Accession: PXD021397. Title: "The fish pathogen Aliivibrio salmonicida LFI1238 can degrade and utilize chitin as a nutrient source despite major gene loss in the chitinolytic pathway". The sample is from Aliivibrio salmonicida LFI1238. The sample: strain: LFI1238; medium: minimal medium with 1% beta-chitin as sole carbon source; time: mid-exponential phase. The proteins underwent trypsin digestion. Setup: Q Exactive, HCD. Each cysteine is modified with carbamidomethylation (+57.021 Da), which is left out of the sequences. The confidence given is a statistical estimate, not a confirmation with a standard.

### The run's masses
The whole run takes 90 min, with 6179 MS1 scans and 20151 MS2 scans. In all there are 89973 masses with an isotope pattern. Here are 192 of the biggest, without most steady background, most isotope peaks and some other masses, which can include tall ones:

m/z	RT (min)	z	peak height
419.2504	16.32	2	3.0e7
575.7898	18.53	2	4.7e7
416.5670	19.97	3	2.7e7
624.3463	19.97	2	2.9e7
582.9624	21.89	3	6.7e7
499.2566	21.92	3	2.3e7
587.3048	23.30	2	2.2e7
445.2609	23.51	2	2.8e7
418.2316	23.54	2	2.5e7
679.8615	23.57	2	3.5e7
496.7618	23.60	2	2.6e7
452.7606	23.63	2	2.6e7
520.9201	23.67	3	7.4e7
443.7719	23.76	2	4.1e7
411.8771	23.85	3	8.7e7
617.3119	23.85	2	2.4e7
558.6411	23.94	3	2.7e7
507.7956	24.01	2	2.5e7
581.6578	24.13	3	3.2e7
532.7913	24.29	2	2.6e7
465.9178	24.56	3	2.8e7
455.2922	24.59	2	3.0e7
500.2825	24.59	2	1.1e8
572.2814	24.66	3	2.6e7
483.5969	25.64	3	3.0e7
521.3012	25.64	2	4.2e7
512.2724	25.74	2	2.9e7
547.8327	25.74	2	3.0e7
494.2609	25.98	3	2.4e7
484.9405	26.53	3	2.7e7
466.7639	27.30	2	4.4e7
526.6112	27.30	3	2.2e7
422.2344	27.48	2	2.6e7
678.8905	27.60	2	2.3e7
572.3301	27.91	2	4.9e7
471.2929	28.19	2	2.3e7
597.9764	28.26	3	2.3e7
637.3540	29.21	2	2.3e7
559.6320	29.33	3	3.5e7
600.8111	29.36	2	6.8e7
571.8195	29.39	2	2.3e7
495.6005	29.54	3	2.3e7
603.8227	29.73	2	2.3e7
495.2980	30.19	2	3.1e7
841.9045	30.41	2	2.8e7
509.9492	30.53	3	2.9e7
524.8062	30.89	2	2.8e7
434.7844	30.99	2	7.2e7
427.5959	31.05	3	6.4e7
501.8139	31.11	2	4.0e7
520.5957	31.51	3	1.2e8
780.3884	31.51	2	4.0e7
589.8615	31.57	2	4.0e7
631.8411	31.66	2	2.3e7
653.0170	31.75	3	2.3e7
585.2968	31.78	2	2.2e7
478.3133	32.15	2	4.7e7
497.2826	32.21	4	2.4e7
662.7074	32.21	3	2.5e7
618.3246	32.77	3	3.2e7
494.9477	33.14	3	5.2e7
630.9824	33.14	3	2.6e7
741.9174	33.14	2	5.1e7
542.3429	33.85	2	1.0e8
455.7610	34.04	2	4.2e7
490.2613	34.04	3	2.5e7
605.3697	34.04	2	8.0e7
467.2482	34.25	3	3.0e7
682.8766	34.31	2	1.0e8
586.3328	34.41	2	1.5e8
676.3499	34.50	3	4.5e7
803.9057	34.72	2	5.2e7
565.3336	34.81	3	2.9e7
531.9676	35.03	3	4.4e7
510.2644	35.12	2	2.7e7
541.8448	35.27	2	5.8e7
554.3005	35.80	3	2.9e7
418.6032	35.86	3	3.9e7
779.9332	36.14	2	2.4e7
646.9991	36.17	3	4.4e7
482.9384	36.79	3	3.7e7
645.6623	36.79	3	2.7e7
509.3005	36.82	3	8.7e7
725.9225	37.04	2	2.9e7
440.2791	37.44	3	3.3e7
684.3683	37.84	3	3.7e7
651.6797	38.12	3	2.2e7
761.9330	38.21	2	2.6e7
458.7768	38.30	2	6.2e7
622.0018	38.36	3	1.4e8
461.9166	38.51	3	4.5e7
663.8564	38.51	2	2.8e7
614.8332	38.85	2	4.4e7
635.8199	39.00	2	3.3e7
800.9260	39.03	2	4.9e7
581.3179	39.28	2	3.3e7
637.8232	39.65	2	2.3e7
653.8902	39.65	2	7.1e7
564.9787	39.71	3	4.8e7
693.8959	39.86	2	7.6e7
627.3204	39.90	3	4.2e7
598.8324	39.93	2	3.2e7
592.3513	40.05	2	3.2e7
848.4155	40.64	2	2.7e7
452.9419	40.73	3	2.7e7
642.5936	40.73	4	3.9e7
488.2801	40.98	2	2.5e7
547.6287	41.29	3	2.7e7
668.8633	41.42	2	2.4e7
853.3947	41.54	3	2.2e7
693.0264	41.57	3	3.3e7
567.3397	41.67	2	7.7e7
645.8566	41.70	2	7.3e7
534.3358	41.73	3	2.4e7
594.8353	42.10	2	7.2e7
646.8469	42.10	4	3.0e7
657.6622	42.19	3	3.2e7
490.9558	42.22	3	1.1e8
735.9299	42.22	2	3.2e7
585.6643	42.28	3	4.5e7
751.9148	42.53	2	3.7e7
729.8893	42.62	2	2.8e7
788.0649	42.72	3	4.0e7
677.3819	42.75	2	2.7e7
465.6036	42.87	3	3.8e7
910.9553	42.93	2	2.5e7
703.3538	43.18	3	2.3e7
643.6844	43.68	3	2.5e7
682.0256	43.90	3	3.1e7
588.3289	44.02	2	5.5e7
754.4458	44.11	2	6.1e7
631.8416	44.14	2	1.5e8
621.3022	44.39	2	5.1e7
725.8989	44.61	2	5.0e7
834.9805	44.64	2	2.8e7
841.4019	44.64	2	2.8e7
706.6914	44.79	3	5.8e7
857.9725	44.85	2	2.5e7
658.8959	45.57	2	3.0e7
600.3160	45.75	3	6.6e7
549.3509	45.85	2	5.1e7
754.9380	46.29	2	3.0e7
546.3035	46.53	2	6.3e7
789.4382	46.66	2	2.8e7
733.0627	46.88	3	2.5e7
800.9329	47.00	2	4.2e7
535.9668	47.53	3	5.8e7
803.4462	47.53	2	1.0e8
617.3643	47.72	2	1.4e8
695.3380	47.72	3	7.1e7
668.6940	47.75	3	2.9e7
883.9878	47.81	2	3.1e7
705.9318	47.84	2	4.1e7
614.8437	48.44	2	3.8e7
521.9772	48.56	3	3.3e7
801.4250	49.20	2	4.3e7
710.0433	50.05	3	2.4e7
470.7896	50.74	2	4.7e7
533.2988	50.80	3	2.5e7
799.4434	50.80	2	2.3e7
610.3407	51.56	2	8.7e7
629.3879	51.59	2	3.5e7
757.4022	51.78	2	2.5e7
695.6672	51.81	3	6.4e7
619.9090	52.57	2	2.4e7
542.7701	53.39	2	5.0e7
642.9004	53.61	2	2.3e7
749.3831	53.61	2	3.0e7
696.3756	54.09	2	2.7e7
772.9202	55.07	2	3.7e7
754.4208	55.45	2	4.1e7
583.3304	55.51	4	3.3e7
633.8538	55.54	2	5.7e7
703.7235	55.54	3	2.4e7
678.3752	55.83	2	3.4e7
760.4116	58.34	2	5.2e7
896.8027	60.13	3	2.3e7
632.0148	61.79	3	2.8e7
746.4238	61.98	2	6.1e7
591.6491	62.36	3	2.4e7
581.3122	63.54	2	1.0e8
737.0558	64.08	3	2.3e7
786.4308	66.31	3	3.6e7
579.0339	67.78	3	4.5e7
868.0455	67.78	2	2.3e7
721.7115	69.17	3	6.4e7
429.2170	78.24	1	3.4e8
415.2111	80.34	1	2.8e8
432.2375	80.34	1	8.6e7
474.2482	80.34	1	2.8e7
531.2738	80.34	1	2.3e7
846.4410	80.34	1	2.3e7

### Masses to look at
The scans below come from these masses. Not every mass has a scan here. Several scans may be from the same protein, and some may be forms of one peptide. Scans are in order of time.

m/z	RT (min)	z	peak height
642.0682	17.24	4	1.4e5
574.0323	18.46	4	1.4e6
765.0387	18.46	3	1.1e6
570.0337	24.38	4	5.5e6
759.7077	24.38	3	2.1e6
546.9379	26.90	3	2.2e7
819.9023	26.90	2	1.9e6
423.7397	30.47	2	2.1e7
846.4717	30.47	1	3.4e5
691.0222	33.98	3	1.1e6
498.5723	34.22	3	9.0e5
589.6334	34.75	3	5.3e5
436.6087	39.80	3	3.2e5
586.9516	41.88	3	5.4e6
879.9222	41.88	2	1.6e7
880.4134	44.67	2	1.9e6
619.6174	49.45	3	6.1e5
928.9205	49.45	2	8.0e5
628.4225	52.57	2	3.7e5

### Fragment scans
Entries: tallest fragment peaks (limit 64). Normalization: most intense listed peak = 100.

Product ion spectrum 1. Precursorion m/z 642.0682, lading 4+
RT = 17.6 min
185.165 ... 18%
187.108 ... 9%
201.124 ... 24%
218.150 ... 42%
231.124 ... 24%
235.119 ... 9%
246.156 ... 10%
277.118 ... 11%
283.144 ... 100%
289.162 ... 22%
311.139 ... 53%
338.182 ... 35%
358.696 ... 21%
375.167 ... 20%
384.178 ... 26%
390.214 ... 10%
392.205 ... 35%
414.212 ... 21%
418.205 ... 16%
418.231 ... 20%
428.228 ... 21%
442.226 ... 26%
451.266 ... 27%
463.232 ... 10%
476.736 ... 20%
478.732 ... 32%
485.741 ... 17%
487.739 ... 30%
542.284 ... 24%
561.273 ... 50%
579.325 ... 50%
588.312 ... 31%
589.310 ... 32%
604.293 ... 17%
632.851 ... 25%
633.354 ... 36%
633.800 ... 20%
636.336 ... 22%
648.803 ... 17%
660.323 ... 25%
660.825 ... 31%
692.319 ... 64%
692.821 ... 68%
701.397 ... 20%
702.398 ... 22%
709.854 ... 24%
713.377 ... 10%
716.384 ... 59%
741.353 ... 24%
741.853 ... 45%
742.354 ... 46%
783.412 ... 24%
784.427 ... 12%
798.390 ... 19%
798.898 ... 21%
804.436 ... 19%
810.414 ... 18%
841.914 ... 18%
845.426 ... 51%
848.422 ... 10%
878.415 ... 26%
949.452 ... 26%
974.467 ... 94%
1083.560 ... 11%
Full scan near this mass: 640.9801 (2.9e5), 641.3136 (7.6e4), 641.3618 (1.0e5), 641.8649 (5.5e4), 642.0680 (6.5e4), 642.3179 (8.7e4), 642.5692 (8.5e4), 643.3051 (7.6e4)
Marked peaks: 218.150 [y2]; 418.231 [y4]; 604.293 [y6]; 741.353 [y7]; 878.415 [y8]; 949.452 [y9]; 648.803 [y12^2+]; 692.319 [y13^2+]; 741.853 [y14^2+]; 798.390 [y15^2+]; 841.914 [y16^2+]; 442.226 [b8^2+]; 485.741 [b9^2+]; 1083.560 [b10]; 542.284 [b10^2+]; 201.124 [y2-NH3]; 660.323 [y13-CH4SO^2+]; 709.854 [y14-CH4SO^2+]; 392.205 [b4-H2O]; 384.178 [b7-NH3^2+]; 476.736 [b9-H2O^2+]; 375.167 [int. PYN]; 660.825 [y13-CH4SO^2+ M+1]; 692.821 [y13^2+ M+1]; 742.354 [y14^2+ M+1]; 798.898 [y15^2+ M+1]
Leading candidate: SGKHPYNVSLVSSM[+15.9949]IAHHGEAEAK 0.90
Source protein: Iron(III) ABC transporter, periplasmic iron-compound-binding protein (fbpA, B6EL20)

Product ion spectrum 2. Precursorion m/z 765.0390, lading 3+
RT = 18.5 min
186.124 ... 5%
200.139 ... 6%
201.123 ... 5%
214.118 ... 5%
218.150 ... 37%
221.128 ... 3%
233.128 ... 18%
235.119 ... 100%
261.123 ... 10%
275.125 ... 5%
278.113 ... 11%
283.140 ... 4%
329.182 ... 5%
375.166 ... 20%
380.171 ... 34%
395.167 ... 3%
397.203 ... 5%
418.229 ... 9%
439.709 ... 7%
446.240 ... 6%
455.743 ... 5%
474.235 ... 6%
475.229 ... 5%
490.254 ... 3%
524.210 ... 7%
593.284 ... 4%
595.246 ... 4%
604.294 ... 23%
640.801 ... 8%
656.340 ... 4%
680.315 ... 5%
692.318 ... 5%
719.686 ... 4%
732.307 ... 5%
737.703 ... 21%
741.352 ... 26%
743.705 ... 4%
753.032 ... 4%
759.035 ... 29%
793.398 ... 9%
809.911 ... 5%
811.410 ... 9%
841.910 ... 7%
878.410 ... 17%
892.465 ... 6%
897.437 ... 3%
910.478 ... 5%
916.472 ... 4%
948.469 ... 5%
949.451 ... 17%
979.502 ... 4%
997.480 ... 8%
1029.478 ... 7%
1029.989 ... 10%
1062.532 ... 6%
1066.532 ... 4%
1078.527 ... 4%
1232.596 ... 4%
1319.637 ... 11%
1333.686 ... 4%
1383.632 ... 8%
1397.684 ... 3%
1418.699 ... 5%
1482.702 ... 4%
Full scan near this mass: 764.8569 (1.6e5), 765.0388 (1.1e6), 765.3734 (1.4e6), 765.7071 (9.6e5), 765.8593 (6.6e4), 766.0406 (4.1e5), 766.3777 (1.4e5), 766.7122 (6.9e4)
Against scan 1, the neutral mass is about 272.15 Da lighter. Shared peaks include that scan's y2, y4, y6, y7, y8, y9, y13^2+ and y16^2+. Shifted by that mass: that scan's b10 to 811.410 (b7 here).
Marked peaks: 218.150 [y2]; 418.229 [y4]; 604.294 [y6]; 741.352 [y7]; 878.410 [y8]; 439.709 [y8^2+]; 949.451 [y9]; 475.229 [y9^2+]; 1062.532 [y10]; 1383.632 [y13]; 692.318 [y13^2+]; 1482.702 [y14]; 841.910 [y16^2+]; 948.469 [y18^2+]; 1078.527 [y20^2+]; 235.119 [b2]; 811.410 [b7]; 910.478 [b8]; 455.743 [b8^2+]; 200.139 [y2-H2O]; 201.123 [y2-NH3]; 329.182 [y3-H2O]; 1232.596 [y12-CH4SO]; 1319.637 [y13-CH4SO]; 1418.699 [y14-CH4SO]; 809.911 [y16-CH4SO^2+]; 916.472 [y18-CH4SO^2+]; 380.171 [b3-H2O]; 593.284 [b5-H2O]; 680.315 [b6-H2O]; 793.398 [b7-H2O]; 397.203 [b7-H2O^2+]; 892.465 [b8-H2O]; 979.502 [b9-H2O]; 490.254 [b9-H2O^2+]; 1066.532 [b10-H2O]; 1397.684 [b13-H2O]; 1029.478 [b19-H2O^2+]; 743.705 [p-CH4SO^3+]; 759.035 [p-H2O^3+]; 186.124 [int. NV-CO]; 214.118 [int. NV]; 233.128 [int. PY-CO]; 261.123 [int. PY]; 275.125 [int. HH]; 278.113 [int. YN]; 375.166 [int. PYN]; 395.167 [int. HGEA]; 474.235 [int. PYNV]
Leading candidate: HPYNVSLVSSM[+15.9949]IAHHGEAEAK 0.99
Source protein: Iron(III) ABC transporter, periplasmic iron-compound-binding protein (fbpA, B6EL20)

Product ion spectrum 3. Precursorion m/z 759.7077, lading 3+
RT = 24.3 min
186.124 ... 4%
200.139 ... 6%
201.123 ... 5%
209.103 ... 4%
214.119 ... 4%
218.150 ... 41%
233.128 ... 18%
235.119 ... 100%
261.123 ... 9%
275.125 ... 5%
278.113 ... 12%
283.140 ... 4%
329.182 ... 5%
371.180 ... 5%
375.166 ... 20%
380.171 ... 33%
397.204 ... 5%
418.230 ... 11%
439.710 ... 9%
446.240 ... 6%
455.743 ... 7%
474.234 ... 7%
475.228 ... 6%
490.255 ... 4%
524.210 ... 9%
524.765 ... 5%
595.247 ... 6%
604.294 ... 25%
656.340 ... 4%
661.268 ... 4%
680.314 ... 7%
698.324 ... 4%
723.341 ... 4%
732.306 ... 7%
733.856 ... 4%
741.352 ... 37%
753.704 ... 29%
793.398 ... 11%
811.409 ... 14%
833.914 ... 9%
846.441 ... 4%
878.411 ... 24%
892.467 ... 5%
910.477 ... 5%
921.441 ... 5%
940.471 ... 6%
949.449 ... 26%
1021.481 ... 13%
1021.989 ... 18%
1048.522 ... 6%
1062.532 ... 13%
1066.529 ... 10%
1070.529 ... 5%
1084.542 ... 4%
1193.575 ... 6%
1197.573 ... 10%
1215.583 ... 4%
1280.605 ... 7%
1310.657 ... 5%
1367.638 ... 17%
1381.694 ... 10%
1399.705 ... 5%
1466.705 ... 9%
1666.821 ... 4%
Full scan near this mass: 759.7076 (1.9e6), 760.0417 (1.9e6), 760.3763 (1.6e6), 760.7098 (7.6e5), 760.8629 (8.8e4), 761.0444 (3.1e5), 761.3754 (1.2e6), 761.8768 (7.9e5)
Relative to scan 2, the neutral mass is about 15.99 Da lighter. Shared peaks include that scan's y4, y6, y7, y8, y8^2+, y9, y9^2+ and y10. Shifted by that mass, divided by the ion's charge: that scan's y13 to 1367.638, y14 to 1466.705, y16^2+ to 833.914, y18^2+ to 940.471, y20^2+ to 1070.529.
Marked peaks: 218.150 [y2]; 418.230 [y4]; 604.294 [y6]; 741.352 [y7]; 371.180 [y7^2+]; 878.411 [y8]; 439.710 [y8^2+]; 949.449 [y9]; 475.228 [y9^2+]; 1062.532 [y10]; 1193.575 [y11]; 1280.605 [y12]; 1367.638 [y13]; 1466.705 [y14]; 733.856 [y14^2+]; 1666.821 [y16]; 833.914 [y16^2+]; 940.471 [y18^2+]; 1070.529 [y20^2+]; 235.119 [b2]; 698.324 [b6]; 811.409 [b7]; 910.477 [b8]; 455.743 [b8^2+]; 1084.542 [b10]; 1215.583 [b11]; 1399.705 [b13]; 200.139 [y2-H2O]; 201.123 [y2-NH3]; 329.182 [y3-H2O]; 723.341 [y7-H2O]; 380.171 [b3-H2O]; 680.314 [b6-H2O]; 793.398 [b7-H2O]; 397.204 [b7-H2O^2+]; 892.467 [b8-H2O]; 490.255 [b9-H2O^2+]; 1066.529 [b10-H2O]; 1197.573 [b11-H2O]; 1310.657 [b12-H2O]; 1381.694 [b13-H2O]; 921.441 [b17-H2O^2+]; 1021.481 [b19-H2O^2+]; 753.704 [p-H2O^3+]; 186.124 [int. NV-CO]; 209.103 [int. AH]; 214.119 [int. NV]; 233.128 [int. PY-CO]; 261.123 [int. PY]; 275.125 [int. HH]; 278.113 [int. YN]; 375.166 [int. PYN]; 474.234 [int. PYNV]; 1021.989 [b19-H2O^2+ M+1]
Leading candidate: HPYNVSLVSSMIAHHGEAEAK 0.99
Source protein: Iron(III) ABC transporter, periplasmic iron-compound-binding protein (fbpA, B6EL20)

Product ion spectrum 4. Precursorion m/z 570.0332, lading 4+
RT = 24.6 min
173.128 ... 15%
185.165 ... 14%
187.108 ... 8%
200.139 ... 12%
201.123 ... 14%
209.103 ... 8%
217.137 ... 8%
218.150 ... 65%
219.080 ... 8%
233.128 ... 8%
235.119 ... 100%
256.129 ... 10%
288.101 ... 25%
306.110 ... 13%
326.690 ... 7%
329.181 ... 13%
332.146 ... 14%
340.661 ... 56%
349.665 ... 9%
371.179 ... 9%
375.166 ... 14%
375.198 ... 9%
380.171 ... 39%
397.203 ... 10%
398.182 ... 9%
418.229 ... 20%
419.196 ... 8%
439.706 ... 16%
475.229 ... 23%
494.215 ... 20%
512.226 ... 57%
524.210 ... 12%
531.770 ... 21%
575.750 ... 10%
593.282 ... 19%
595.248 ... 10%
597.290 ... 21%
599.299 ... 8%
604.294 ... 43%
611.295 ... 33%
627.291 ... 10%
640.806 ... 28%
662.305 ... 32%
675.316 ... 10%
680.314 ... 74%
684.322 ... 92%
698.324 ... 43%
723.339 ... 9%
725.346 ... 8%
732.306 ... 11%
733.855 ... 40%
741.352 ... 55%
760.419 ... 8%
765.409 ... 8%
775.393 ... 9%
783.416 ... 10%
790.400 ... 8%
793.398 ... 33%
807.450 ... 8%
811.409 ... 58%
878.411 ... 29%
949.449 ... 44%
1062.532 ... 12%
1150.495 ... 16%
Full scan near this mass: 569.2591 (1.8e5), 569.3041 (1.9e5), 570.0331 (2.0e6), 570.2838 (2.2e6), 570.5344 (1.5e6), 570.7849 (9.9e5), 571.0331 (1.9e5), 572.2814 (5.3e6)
The same neutral mass as scan 3, in a different charge state and at about the same time. The peaks in common include that scan's y7, y7^2+, y8, y8^2+, y9, y9^2+, y10 and y14^2+.
Marked peaks: 218.150 [y2]; 418.229 [y4]; 604.294 [y6]; 741.352 [y7]; 371.179 [y7^2+]; 878.411 [y8]; 439.706 [y8^2+]; 949.449 [y9]; 475.229 [y9^2+]; 1062.532 [y10]; 531.770 [y10^2+]; 597.290 [y11^2+]; 640.806 [y12^2+]; 684.322 [y13^2+]; 733.855 [y14^2+]; 790.400 [y15^2+]; 235.119 [b2]; 398.182 [b3]; 512.226 [b4]; 611.295 [b5]; 698.324 [b6]; 349.665 [b6^2+]; 811.409 [b7]; 200.139 [y2-H2O]; 201.123 [y2-NH3]; 329.181 [y3-H2O]; 723.339 [y7-H2O]; 675.316 [y13-H2O^2+]; 725.346 [y14-NH3^2+]; 380.171 [b3-H2O]; 494.215 [b4-H2O]; 593.282 [b5-H2O]; 680.314 [b6-H2O]; 340.661 [b6-H2O^2+]; 793.398 [b7-H2O]; 397.203 [b7-H2O^2+]; 783.416 [a7]; 187.108 [int. VS]; 209.103 [int. AH]; 219.080 [int. SM]; 288.101 [int. SSM-H2O]; 306.110 [int. SSM]; 332.146 [int. HHG]; 375.166 [int. PYN]; 419.196 [int. SSMI]
Leading candidate: HPYNVSLVSSMIAHHGEAEAK 0.99
Source protein: Iron(III) ABC transporter, periplasmic iron-compound-binding protein (fbpA, B6EL20)

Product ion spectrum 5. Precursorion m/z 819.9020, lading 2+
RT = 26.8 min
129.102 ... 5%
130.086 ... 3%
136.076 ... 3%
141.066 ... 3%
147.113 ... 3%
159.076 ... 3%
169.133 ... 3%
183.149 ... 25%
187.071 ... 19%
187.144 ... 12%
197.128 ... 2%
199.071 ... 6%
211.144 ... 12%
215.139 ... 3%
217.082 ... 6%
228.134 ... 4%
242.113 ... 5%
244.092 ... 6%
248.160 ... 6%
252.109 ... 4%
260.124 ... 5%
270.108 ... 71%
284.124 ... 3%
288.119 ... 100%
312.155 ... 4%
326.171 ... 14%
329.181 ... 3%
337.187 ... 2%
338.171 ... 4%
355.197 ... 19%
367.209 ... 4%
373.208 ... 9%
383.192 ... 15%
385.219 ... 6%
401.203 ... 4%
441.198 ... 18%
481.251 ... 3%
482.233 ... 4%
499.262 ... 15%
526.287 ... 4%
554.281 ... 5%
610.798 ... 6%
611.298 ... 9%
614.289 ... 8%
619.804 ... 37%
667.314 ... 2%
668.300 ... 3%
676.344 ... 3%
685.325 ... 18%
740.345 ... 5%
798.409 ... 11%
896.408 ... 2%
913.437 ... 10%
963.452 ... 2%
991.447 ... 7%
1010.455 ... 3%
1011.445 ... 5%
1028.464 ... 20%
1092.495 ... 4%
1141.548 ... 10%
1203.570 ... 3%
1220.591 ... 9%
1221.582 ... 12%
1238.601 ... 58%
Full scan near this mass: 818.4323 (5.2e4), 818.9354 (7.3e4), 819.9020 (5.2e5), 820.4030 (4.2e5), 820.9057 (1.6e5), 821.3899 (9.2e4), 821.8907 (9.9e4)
Marked peaks: 147.113 [y1]; 248.160 [y2]; 385.219 [y3]; 499.262 [y4]; 614.289 [y5]; 685.325 [y6]; 798.409 [y7]; 913.437 [y8]; 1028.464 [y9]; 1141.548 [y10]; 1238.601 [y11]; 619.804 [y11^2+]; 676.344 [y12^2+]; 187.071 [b2]; 288.119 [b3]; 401.203 [b4]; 129.102 [y1-H2O]; 130.086 [y1-NH3]; 367.209 [y3-H2O]; 481.251 [y4-H2O]; 482.233 [y4-NH3]; 667.314 [y6-H2O]; 668.300 [y6-NH3]; 896.408 [y8-NH3]; 1010.455 [y9-H2O]; 1011.445 [y9-NH3]; 1220.591 [y11-H2O]; 1221.582 [y11-NH3]; 610.798 [y11-H2O^2+]; 270.108 [b3-H2O]; 383.192 [b4-H2O]; 159.076 [a2]; 260.124 [a3]; 373.208 [a4]; 183.149 [int. LP-CO]; 187.144 [int. TL-CO]; 197.128 [int. TL-H2O]; 199.071 [int. DT-H2O]; 211.144 [int. LP]; 215.139 [int. TL]; 217.082 [int. DT]; 252.109 [int. NH]; 326.171 [int. PLD]; 441.198 [int. PLDD]; 554.281 [int. PLDDI]; 611.298 [y11-H2O^2+ M+1]
Leading candidate: ADTLPLDDIADNHTK 0.99
Source protein: Iron(III) ABC transporter, periplasmic iron-compound-binding protein (fbpA, B6EL20)

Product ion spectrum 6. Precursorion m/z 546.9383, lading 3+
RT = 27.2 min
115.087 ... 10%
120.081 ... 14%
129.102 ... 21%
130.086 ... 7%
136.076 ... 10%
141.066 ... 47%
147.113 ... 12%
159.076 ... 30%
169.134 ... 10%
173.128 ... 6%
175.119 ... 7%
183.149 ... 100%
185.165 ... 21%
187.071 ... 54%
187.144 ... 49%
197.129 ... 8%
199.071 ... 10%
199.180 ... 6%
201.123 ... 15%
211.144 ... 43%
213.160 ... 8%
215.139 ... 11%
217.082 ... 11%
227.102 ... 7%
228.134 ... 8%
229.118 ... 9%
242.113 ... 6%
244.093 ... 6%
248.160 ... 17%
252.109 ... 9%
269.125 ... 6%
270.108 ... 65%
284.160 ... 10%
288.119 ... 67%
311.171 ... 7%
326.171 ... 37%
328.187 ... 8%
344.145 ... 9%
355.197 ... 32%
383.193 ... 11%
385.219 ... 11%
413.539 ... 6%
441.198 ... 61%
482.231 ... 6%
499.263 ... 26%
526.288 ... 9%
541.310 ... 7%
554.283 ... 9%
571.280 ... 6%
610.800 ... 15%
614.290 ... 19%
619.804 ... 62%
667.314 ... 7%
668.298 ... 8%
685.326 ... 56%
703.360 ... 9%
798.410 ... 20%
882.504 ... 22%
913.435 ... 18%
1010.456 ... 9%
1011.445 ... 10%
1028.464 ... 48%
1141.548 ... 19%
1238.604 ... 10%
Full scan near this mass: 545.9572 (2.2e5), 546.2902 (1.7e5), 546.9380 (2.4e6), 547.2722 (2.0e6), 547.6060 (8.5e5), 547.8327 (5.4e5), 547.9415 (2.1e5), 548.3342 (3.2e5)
Same neutral mass as scan 5, at another charge and at about the same time. The peaks in common include scan 5's y5, y6, y7, y8, y9, y10, y11 and y11^2+.
Marked peaks: 147.113 [y1]; 248.160 [y2]; 385.219 [y3]; 499.263 [y4]; 614.290 [y5]; 685.326 [y6]; 798.410 [y7]; 913.435 [y8]; 1028.464 [y9]; 1141.548 [y10]; 571.280 [y10^2+]; 1238.604 [y11]; 619.804 [y11^2+]; 187.071 [b2]; 288.119 [b3]; 129.102 [y1-H2O]; 130.086 [y1-NH3]; 482.231 [y4-NH3]; 667.314 [y6-H2O]; 668.298 [y6-NH3]; 1010.456 [y9-H2O]; 1011.445 [y9-NH3]; 610.800 [y11-H2O^2+]; 270.108 [b3-H2O]; 383.193 [b4-H2O]; 159.076 [a2]; 183.149 [int. LP-CO]; 187.144 [int. TL-CO]; 197.129 [int. TL-H2O]; 199.071 [int. DT-H2O]; 201.123 [int. LD-CO]; 211.144 [int. LP]; 215.139 [int. TL]; 217.082 [int. DT]; 229.118 [int. LD]; 252.109 [int. NH]; 326.171 [int. PLD]; 344.145 [int. LDD]; 441.198 [int. PLDD]; 554.283 [int. PLDDI]
Leading candidate: ADTLPLDDIADNHTK 0.99
Source protein: Iron(III) ABC transporter, periplasmic iron-compound-binding protein (fbpA, B6EL20)

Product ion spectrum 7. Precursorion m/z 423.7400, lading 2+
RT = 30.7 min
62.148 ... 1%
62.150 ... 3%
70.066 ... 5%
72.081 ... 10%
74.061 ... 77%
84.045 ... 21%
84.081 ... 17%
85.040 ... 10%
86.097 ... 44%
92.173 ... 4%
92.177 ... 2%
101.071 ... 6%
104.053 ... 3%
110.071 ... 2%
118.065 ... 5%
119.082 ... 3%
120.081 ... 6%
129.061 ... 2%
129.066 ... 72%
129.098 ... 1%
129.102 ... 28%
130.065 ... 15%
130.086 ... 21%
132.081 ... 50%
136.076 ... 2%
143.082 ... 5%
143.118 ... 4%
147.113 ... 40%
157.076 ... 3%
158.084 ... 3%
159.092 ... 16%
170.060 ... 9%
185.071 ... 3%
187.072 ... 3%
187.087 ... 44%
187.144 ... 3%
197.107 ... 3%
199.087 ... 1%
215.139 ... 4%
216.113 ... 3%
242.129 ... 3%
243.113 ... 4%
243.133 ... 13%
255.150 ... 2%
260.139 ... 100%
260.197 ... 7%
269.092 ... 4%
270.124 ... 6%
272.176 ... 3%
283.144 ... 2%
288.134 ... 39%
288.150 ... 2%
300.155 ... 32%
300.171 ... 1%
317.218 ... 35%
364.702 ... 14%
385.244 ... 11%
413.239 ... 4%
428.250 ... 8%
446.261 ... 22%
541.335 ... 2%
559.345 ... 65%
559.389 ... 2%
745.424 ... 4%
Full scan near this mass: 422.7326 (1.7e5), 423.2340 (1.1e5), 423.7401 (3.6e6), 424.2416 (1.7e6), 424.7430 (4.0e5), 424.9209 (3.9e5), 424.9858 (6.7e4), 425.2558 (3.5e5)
Marked peaks: 147.113 [y1]; 260.197 [y2]; 317.218 [y3]; 446.261 [y4]; 559.345 [y5]; 745.424 [y6]; 288.134 [b2]; 129.102 [y1-H2O]; 130.086 [y1-NH3]; 428.250 [y4-H2O]; 541.335 [y5-H2O]; 364.702 [y6-NH3^2+]; 270.124 [b2-H2O]; 74.061 [a1]; 260.139 [a2]; 187.072 [int. EG]; 215.139 [int. LE-CO]; 243.133 [int. LE]; 272.176 [int. WL-CO]; 300.155 [int. LEG]; 300.171 [int. WL]; 413.239 [int. LEGL]; 84.045 [Imm-E-H2O]; 84.081 [Imm-K-NH3]; 86.097 [Imm-L/I]; 159.092 [Imm-W]
Leading candidate: TWLEGLK 0.99
Source protein: Iron(III) ABC transporter, periplasmic iron-compound-binding protein (fbpA, B6EL20)

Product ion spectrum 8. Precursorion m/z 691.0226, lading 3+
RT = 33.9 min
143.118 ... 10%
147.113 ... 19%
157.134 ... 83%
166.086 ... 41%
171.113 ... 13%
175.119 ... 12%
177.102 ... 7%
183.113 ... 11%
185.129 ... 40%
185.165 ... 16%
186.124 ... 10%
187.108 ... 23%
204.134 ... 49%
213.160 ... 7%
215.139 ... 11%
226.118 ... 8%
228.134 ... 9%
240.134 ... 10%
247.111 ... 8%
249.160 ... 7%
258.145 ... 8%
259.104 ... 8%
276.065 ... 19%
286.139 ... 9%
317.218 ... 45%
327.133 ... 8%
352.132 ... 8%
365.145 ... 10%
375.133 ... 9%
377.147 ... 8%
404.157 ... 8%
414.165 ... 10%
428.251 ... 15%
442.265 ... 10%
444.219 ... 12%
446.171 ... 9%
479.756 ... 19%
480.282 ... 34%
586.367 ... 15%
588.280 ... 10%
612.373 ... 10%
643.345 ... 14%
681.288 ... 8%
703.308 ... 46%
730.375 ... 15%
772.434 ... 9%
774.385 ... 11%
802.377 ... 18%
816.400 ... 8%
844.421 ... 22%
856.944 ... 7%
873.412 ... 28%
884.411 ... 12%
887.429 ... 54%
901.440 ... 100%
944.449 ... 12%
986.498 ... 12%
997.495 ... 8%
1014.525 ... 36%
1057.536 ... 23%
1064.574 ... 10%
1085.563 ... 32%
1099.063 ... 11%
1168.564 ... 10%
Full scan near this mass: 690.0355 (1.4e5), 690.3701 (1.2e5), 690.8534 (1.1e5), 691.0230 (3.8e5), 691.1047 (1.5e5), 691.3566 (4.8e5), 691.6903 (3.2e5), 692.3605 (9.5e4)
Marked peaks: 147.113 [y1]; 204.134 [y2]; 317.218 [y3]; 480.282 [y4]; 643.345 [y5]; 730.375 [y6]; 844.421 [y7]; 901.440 [y8]; 1014.525 [y9]; 1085.563 [y10]; 185.129 [b2]; 442.265 [b4]; 612.373 [b6]; 887.429 [b8]; 444.219 [b8^2+]; 986.498 [b9]; 1057.536 [b10]; 186.124 [y2-H2O]; 187.108 [y2-NH3]; 884.411 [y8-NH3]; 997.495 [y9-NH3]; 157.134 [a2]; 143.118 [int. GL-CO]; 171.113 [int. GL]; 240.134 [int. KE-H2O]; 258.145 [int. KE]; 259.104 [int. GNS]; 276.065 [int. CD]; 286.139 [int. DVA]; 327.133 [int. YY]; 365.145 [int. NSY]; 375.133 [int. CDV]; 414.165 [int. SYY]; 428.251 [int. IKEG]; 446.171 [int. GLCD]
Leading candidate: AIKEGLCDVALGNSYYLGK 0.99
Source protein: Iron(III) ABC transporter, periplasmic iron-compound-binding protein (fbpA, B6EL20)

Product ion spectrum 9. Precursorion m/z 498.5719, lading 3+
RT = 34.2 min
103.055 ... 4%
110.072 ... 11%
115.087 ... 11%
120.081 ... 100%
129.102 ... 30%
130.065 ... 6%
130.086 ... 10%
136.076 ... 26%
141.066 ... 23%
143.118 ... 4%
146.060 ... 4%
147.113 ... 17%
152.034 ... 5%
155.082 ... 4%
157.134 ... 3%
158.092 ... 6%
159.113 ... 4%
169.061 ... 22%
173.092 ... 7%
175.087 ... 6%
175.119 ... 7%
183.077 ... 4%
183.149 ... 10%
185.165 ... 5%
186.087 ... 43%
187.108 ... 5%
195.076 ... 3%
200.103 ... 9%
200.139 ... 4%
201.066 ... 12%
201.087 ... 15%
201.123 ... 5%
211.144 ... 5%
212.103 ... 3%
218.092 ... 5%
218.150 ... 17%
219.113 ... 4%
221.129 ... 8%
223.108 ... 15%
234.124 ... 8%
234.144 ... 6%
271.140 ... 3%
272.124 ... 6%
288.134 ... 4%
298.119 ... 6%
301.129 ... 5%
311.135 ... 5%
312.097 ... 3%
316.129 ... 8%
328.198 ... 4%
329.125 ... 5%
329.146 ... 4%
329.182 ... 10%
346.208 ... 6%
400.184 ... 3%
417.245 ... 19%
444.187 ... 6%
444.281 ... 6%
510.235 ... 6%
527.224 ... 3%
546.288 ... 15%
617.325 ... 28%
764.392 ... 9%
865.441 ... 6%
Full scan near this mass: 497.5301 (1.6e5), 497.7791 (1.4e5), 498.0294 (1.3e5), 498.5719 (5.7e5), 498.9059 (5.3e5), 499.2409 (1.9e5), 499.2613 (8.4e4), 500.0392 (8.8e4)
Marked peaks: none made
Leading candidate: unassigned

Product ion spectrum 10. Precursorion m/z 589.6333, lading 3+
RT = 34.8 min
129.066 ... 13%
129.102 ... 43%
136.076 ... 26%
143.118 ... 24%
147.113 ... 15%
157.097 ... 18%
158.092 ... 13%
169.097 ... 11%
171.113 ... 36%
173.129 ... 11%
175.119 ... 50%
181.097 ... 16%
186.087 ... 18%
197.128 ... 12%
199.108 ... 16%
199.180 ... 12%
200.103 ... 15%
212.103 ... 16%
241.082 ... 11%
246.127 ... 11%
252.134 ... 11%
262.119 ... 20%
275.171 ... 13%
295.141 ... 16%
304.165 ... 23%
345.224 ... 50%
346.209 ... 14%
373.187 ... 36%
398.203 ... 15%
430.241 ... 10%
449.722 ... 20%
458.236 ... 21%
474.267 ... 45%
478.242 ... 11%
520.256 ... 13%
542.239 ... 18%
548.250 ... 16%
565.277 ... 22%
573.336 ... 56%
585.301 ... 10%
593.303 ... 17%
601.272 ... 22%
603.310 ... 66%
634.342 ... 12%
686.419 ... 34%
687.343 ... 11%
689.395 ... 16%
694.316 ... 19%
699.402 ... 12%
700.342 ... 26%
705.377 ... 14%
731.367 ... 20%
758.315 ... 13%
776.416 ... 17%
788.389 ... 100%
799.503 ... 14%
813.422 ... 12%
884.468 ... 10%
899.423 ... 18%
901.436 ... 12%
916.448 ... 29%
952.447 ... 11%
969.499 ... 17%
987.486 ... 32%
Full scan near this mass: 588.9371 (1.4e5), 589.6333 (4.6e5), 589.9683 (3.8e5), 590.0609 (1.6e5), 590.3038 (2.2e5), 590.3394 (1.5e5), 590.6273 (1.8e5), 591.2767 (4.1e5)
Marked peaks: 175.119 [y1]; 304.165 [y2]; 181.097 [y3^2+]; 458.236 [y4]; 687.343 [y6]; 901.436 [y8]; 212.103 [b2]; 542.239 [b5]; 158.092 [y1-NH3]
Leading candidate: NPVACPLIDVTQPGER isolated at M+1 0.80
Source protein: Putative hydro-lyase VSAL_I1435 (VSAL_I1435, B6EKU7), if the peptide is right

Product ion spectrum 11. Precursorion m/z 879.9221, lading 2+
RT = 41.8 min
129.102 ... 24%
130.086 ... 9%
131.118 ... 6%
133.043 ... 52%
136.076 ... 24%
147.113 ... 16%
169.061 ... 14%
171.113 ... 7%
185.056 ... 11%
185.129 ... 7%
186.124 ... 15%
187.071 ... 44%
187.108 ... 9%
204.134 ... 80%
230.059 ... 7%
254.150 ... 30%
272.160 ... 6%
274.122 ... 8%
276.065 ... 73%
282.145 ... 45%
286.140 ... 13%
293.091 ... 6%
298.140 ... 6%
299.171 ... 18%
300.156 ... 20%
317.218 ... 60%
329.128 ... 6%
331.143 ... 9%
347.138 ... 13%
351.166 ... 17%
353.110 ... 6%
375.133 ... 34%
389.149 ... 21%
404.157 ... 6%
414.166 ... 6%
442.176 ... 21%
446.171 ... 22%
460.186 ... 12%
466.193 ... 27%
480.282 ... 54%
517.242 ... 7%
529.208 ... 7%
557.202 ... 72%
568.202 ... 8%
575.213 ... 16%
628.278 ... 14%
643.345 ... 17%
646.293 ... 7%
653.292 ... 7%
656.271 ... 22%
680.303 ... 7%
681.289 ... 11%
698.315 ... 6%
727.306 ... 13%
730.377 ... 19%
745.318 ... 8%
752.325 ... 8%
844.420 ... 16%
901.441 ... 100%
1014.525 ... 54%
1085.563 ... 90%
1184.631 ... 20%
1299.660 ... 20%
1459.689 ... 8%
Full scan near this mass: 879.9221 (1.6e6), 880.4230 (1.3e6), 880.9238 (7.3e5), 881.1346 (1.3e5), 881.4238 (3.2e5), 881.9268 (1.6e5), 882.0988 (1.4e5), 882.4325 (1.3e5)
Compared with scan 8, the neutral mass is about 312.22 Da lighter. The peaks in common include that scan's y3, y4, y5, y6, y7, y8, y9 and y10. Shifted by that mass: that scan's b6 to 300.156 (b3 here), b8 to 575.213 (b5 here), b10 to 745.318 (b7 here).
Marked peaks: 147.113 [y1]; 204.134 [y2]; 317.218 [y3]; 480.282 [y4]; 643.345 [y5]; 730.377 [y6]; 844.420 [y7]; 901.441 [y8]; 1014.525 [y9]; 1085.563 [y10]; 1184.631 [y11]; 1299.660 [y12]; 1459.689 [y13]; 187.071 [b2]; 300.156 [b3]; 460.186 [b4]; 575.213 [b5]; 745.318 [b7]; 129.102 [y1-H2O]; 130.086 [y1-NH3]; 186.124 [y2-H2O]; 187.108 [y2-NH3]; 169.061 [b2-H2O]; 282.145 [b3-H2O]; 442.176 [b4-H2O]; 557.202 [b5-H2O]; 656.271 [b6-H2O]; 727.306 [b7-H2O]; 272.160 [a3]; 171.113 [int. GL]; 185.129 [int. AL]; 274.122 [int. LC]; 276.065 [int. CD]; 286.140 [int. DVA]; 331.143 [int. GLC]; 375.133 [int. CDV]; 389.149 [int. LCD]; 414.166 [int. SYY]; 446.171 [int. GLCD]; 133.043 [Imm-C(cam)]; 136.076 [Imm-Y]
Leading candidate: EGLCDVALGNSYYLGK 0.99
Source protein: Iron(III) ABC transporter, periplasmic iron-compound-binding protein (fbpA, B6EL20)

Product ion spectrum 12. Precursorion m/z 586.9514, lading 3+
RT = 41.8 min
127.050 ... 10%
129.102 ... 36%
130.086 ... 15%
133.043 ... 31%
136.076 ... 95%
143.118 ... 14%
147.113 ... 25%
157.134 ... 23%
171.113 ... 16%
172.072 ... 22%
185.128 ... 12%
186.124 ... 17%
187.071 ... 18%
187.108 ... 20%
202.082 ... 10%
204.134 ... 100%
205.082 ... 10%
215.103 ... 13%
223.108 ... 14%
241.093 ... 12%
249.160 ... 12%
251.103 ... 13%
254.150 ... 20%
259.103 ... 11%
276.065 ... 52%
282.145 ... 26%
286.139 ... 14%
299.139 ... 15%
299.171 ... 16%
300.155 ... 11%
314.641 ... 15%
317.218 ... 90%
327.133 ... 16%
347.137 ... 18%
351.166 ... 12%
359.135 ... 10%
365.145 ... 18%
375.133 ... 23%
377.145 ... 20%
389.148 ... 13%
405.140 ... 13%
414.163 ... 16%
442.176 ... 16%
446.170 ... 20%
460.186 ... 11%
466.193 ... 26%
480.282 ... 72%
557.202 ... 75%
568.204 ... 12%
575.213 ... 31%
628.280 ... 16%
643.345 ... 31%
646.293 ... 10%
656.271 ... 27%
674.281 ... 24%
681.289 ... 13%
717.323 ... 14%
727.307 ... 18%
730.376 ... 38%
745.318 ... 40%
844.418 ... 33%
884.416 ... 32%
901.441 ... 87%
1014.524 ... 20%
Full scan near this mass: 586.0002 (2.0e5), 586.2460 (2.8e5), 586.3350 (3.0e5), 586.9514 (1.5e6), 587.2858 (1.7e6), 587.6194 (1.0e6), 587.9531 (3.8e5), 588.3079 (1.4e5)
The same neutral mass as scan 11, at another charge and at about the same time. The peaks in common include that scan's y2, y3, y4, y5, y6, y7, y8 and y9.
Marked peaks: 147.113 [y1]; 204.134 [y2]; 317.218 [y3]; 480.282 [y4]; 643.345 [y5]; 730.376 [y6]; 844.418 [y7]; 901.441 [y8]; 1014.524 [y9]; 187.071 [b2]; 300.155 [b3]; 460.186 [b4]; 575.213 [b5]; 674.281 [b6]; 745.318 [b7]; 129.102 [y1-H2O]; 130.086 [y1-NH3]; 186.124 [y2-H2O]; 187.108 [y2-NH3]; 884.416 [y8-NH3]; 282.145 [b3-H2O]; 442.176 [b4-H2O]; 557.202 [b5-H2O]; 656.271 [b6-H2O]; 727.307 [b7-H2O]; 717.323 [a7]; 143.118 [int. GL-CO]; 157.134 [int. AL-CO]; 171.113 [int. GL]; 172.072 [int. GN]; 185.128 [int. AL]; 202.082 [int. NS]; 215.103 [int. DV]; 223.108 [int. SY-CO]; 241.093 [int. GNS-H2O]; 251.103 [int. SY]; 259.103 [int. GNS]; 276.065 [int. CD]; 286.139 [int. DVA]; 299.139 [int. YY-CO]; 327.133 [int. YY]; 347.137 [int. NSY-H2O]; 365.145 [int. NSY]; 375.133 [int. CDV]; 389.148 [int. LCD]; 414.163 [int. SYY]; 446.170 [int. GLCD]; 133.043 [Imm-C(cam)]; 136.076 [Imm-Y]
Leading candidate: EGLCDVALGNSYYLGK 0.99
Source protein: Iron(III) ABC transporter, periplasmic iron-compound-binding protein (fbpA, B6EL20)

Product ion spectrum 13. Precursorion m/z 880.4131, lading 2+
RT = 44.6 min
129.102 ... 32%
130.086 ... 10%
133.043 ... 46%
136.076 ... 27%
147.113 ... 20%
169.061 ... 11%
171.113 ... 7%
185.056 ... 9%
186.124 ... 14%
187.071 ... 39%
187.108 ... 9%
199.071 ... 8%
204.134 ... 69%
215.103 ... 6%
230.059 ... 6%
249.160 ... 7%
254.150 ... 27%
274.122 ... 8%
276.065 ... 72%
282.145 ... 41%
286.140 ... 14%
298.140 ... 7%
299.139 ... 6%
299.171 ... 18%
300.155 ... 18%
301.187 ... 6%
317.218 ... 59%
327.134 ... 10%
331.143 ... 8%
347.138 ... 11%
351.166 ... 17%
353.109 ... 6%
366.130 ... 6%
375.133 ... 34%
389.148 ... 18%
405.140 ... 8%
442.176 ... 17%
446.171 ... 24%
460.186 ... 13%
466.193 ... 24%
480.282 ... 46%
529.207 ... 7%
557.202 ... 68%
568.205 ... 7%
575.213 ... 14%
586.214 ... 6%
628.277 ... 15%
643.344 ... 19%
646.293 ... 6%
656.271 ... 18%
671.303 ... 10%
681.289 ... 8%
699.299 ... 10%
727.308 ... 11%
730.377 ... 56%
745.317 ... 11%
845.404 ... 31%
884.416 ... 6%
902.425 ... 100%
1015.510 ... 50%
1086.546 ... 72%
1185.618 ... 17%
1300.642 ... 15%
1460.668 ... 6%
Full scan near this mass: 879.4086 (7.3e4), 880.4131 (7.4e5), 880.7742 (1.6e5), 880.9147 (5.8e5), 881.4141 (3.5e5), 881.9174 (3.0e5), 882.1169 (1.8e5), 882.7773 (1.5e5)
Against scan 12, the neutral mass is about 0.98 Da heavier. The peaks in common include that scan's b5, b7, y1, y2, y3, y4, y5 and y6. Moved by the same mass: that scan's y7 to 845.404, y8 to 902.425, y9 to 1015.510.
Marked peaks: 147.113 [y1]; 204.134 [y2]; 317.218 [y3]; 480.282 [y4]; 643.344 [y5]; 730.377 [y6]; 845.404 [y7]; 902.425 [y8]; 1015.510 [y9]; 1086.546 [y10]; 1185.618 [y11]; 1300.642 [y12]; 1460.668 [y13]; 187.071 [b2]; 300.155 [b3]; 460.186 [b4]; 575.213 [b5]; 745.317 [b7]; 129.102 [y1-H2O]; 130.086 [y1-NH3]; 186.124 [y2-H2O]; 187.108 [y2-NH3]; 884.416 [y8-H2O]; 169.061 [b2-H2O]; 282.145 [b3-H2O]; 442.176 [b4-H2O]; 557.202 [b5-H2O]; 656.271 [b6-H2O]; 727.308 [b7-H2O]; 171.113 [int. GL]; 215.103 [int. DV]; 274.122 [int. LC]; 276.065 [int. CD]; 286.140 [int. DVA]; 299.139 [int. YY-CO]; 327.134 [int. YY]; 331.143 [int. GLC]; 366.130 [int. N[+0.9840]SY]; 375.133 [int. CDV]; 389.148 [int. LCD]; 446.171 [int. GLCD]; 133.043 [Imm-C(cam)]; 136.076 [Imm-Y]
Leading candidate: EGLCDVALGN[+0.9840]SYYLGK 0.99
Source protein: Iron(III) ABC transporter, periplasmic iron-compound-binding protein (fbpA, B6EL20)

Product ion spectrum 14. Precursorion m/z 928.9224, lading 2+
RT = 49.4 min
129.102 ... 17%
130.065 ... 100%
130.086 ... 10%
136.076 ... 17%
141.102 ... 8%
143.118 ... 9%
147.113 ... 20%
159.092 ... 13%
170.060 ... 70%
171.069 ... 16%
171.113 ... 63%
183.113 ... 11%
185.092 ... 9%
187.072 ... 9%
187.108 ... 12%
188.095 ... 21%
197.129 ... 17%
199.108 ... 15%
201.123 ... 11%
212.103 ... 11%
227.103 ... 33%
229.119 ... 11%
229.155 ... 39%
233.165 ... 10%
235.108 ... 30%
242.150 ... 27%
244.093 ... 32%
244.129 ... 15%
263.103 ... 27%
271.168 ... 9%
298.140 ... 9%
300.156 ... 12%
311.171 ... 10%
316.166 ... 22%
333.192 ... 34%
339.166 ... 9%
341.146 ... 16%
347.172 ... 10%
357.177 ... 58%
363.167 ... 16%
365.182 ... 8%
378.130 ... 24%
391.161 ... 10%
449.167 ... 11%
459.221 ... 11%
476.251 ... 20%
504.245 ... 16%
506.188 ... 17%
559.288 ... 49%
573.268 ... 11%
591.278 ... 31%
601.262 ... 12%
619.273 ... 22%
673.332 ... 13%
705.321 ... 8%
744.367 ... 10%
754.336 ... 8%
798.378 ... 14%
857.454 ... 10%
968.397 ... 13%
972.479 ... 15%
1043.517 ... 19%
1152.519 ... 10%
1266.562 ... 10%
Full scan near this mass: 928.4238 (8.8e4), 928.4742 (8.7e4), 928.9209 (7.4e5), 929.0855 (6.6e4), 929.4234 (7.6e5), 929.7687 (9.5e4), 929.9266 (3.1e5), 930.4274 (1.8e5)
Marked peaks: none made
Leading candidate: no peptide assigned

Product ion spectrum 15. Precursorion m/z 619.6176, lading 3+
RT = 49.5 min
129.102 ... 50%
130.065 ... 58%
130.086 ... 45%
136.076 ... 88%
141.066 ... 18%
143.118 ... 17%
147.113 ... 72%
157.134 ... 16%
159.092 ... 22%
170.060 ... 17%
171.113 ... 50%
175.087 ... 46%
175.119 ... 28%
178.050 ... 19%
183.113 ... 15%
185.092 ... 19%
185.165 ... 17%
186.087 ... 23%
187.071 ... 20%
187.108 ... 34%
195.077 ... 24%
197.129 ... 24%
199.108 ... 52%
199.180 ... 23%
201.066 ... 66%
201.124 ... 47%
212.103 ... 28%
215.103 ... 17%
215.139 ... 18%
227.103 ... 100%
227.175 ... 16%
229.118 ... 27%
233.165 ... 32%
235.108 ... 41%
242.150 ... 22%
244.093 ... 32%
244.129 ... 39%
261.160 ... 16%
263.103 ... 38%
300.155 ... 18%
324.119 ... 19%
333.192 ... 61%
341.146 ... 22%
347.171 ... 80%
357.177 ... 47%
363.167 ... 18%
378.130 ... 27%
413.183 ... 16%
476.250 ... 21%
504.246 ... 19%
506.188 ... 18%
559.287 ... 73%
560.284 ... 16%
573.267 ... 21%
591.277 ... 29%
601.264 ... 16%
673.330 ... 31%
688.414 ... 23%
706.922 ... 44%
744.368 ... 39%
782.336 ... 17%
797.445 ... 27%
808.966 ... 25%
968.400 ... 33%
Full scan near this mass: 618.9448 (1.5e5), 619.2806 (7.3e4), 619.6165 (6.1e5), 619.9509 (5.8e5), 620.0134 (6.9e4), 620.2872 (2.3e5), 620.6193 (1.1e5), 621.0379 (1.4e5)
Marked peaks: none made
Leading candidate: unidentified

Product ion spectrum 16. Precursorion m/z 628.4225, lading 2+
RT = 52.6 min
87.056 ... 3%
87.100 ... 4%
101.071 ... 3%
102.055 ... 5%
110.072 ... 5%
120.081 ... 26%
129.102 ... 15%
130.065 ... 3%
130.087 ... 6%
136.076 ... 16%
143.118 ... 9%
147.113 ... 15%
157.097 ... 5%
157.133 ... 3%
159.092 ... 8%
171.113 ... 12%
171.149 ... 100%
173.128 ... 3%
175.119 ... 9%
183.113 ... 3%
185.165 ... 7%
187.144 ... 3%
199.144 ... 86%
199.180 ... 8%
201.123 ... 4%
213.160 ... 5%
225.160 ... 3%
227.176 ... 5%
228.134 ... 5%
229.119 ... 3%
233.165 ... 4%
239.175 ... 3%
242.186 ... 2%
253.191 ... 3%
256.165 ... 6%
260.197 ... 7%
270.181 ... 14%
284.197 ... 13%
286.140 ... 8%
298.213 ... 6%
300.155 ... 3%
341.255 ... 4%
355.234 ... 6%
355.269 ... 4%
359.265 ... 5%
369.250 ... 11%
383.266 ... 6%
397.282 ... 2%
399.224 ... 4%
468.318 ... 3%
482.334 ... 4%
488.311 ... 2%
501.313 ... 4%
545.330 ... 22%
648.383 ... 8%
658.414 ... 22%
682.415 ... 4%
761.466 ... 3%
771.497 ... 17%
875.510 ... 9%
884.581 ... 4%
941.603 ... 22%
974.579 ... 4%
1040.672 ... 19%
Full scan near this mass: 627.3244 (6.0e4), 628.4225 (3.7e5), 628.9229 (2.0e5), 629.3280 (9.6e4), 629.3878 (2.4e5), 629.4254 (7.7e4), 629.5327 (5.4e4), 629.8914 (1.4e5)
Marked peaks: none made
Leading candidate: no peptide assigned
Part of the spectrum fits: AVLVNIFGGIVR/2 at m/z 629.39, with 171.113 [b2]; 175.119 [y1]; 284.197 [b3]; 383.266 [b4]; 501.313 [y5]; 648.383 [y6]; 761.466 [y7]; 875.510 [y8]; 974.579 [y9]

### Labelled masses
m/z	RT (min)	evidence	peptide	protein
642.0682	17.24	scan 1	SGKHPYNVSLVSSM[+15.9949]IAHHGEAEAK	fbpA
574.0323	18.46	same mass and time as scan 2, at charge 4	HPYNVSLVSSM[+15.9949]IAHHGEAEAK	fbpA
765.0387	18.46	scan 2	HPYNVSLVSSM[+15.9949]IAHHGEAEAK	fbpA
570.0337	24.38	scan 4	HPYNVSLVSSMIAHHGEAEAK	fbpA
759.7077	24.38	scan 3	HPYNVSLVSSMIAHHGEAEAK	fbpA
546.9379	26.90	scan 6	ADTLPLDDIADNHTK	fbpA
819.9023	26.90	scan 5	ADTLPLDDIADNHTK	fbpA
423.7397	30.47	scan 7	TWLEGLK	fbpA
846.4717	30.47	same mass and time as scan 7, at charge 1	TWLEGLK	fbpA
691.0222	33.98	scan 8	AIKEGLCDVALGNSYYLGK	fbpA
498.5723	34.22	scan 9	unknown	-
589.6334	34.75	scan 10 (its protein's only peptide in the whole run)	NPVACPLIDVTQPGER isolated at M+1 (uncertain)	VSAL_I1435, if the peptide is right (rests on one peptide)
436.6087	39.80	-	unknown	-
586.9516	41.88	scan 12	EGLCDVALGNSYYLGK	fbpA
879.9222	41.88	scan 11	EGLCDVALGNSYYLGK	fbpA
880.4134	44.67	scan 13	EGLCDVALGN[+0.9840]SYYLGK	fbpA
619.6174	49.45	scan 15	unknown	-
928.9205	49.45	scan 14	unknown	-
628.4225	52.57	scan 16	unknown	-

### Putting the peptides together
- Scans 1, 2, 3, 4, 5, 6, 7, 8, 11, 12 and 13: 6 peptides of Iron(III) ABC transporter, periplasmic iron-compound-binding protein (fbpA, B6EL20). These scans cover residues 158-188, 205-223 and 311-325 of its 337 residues.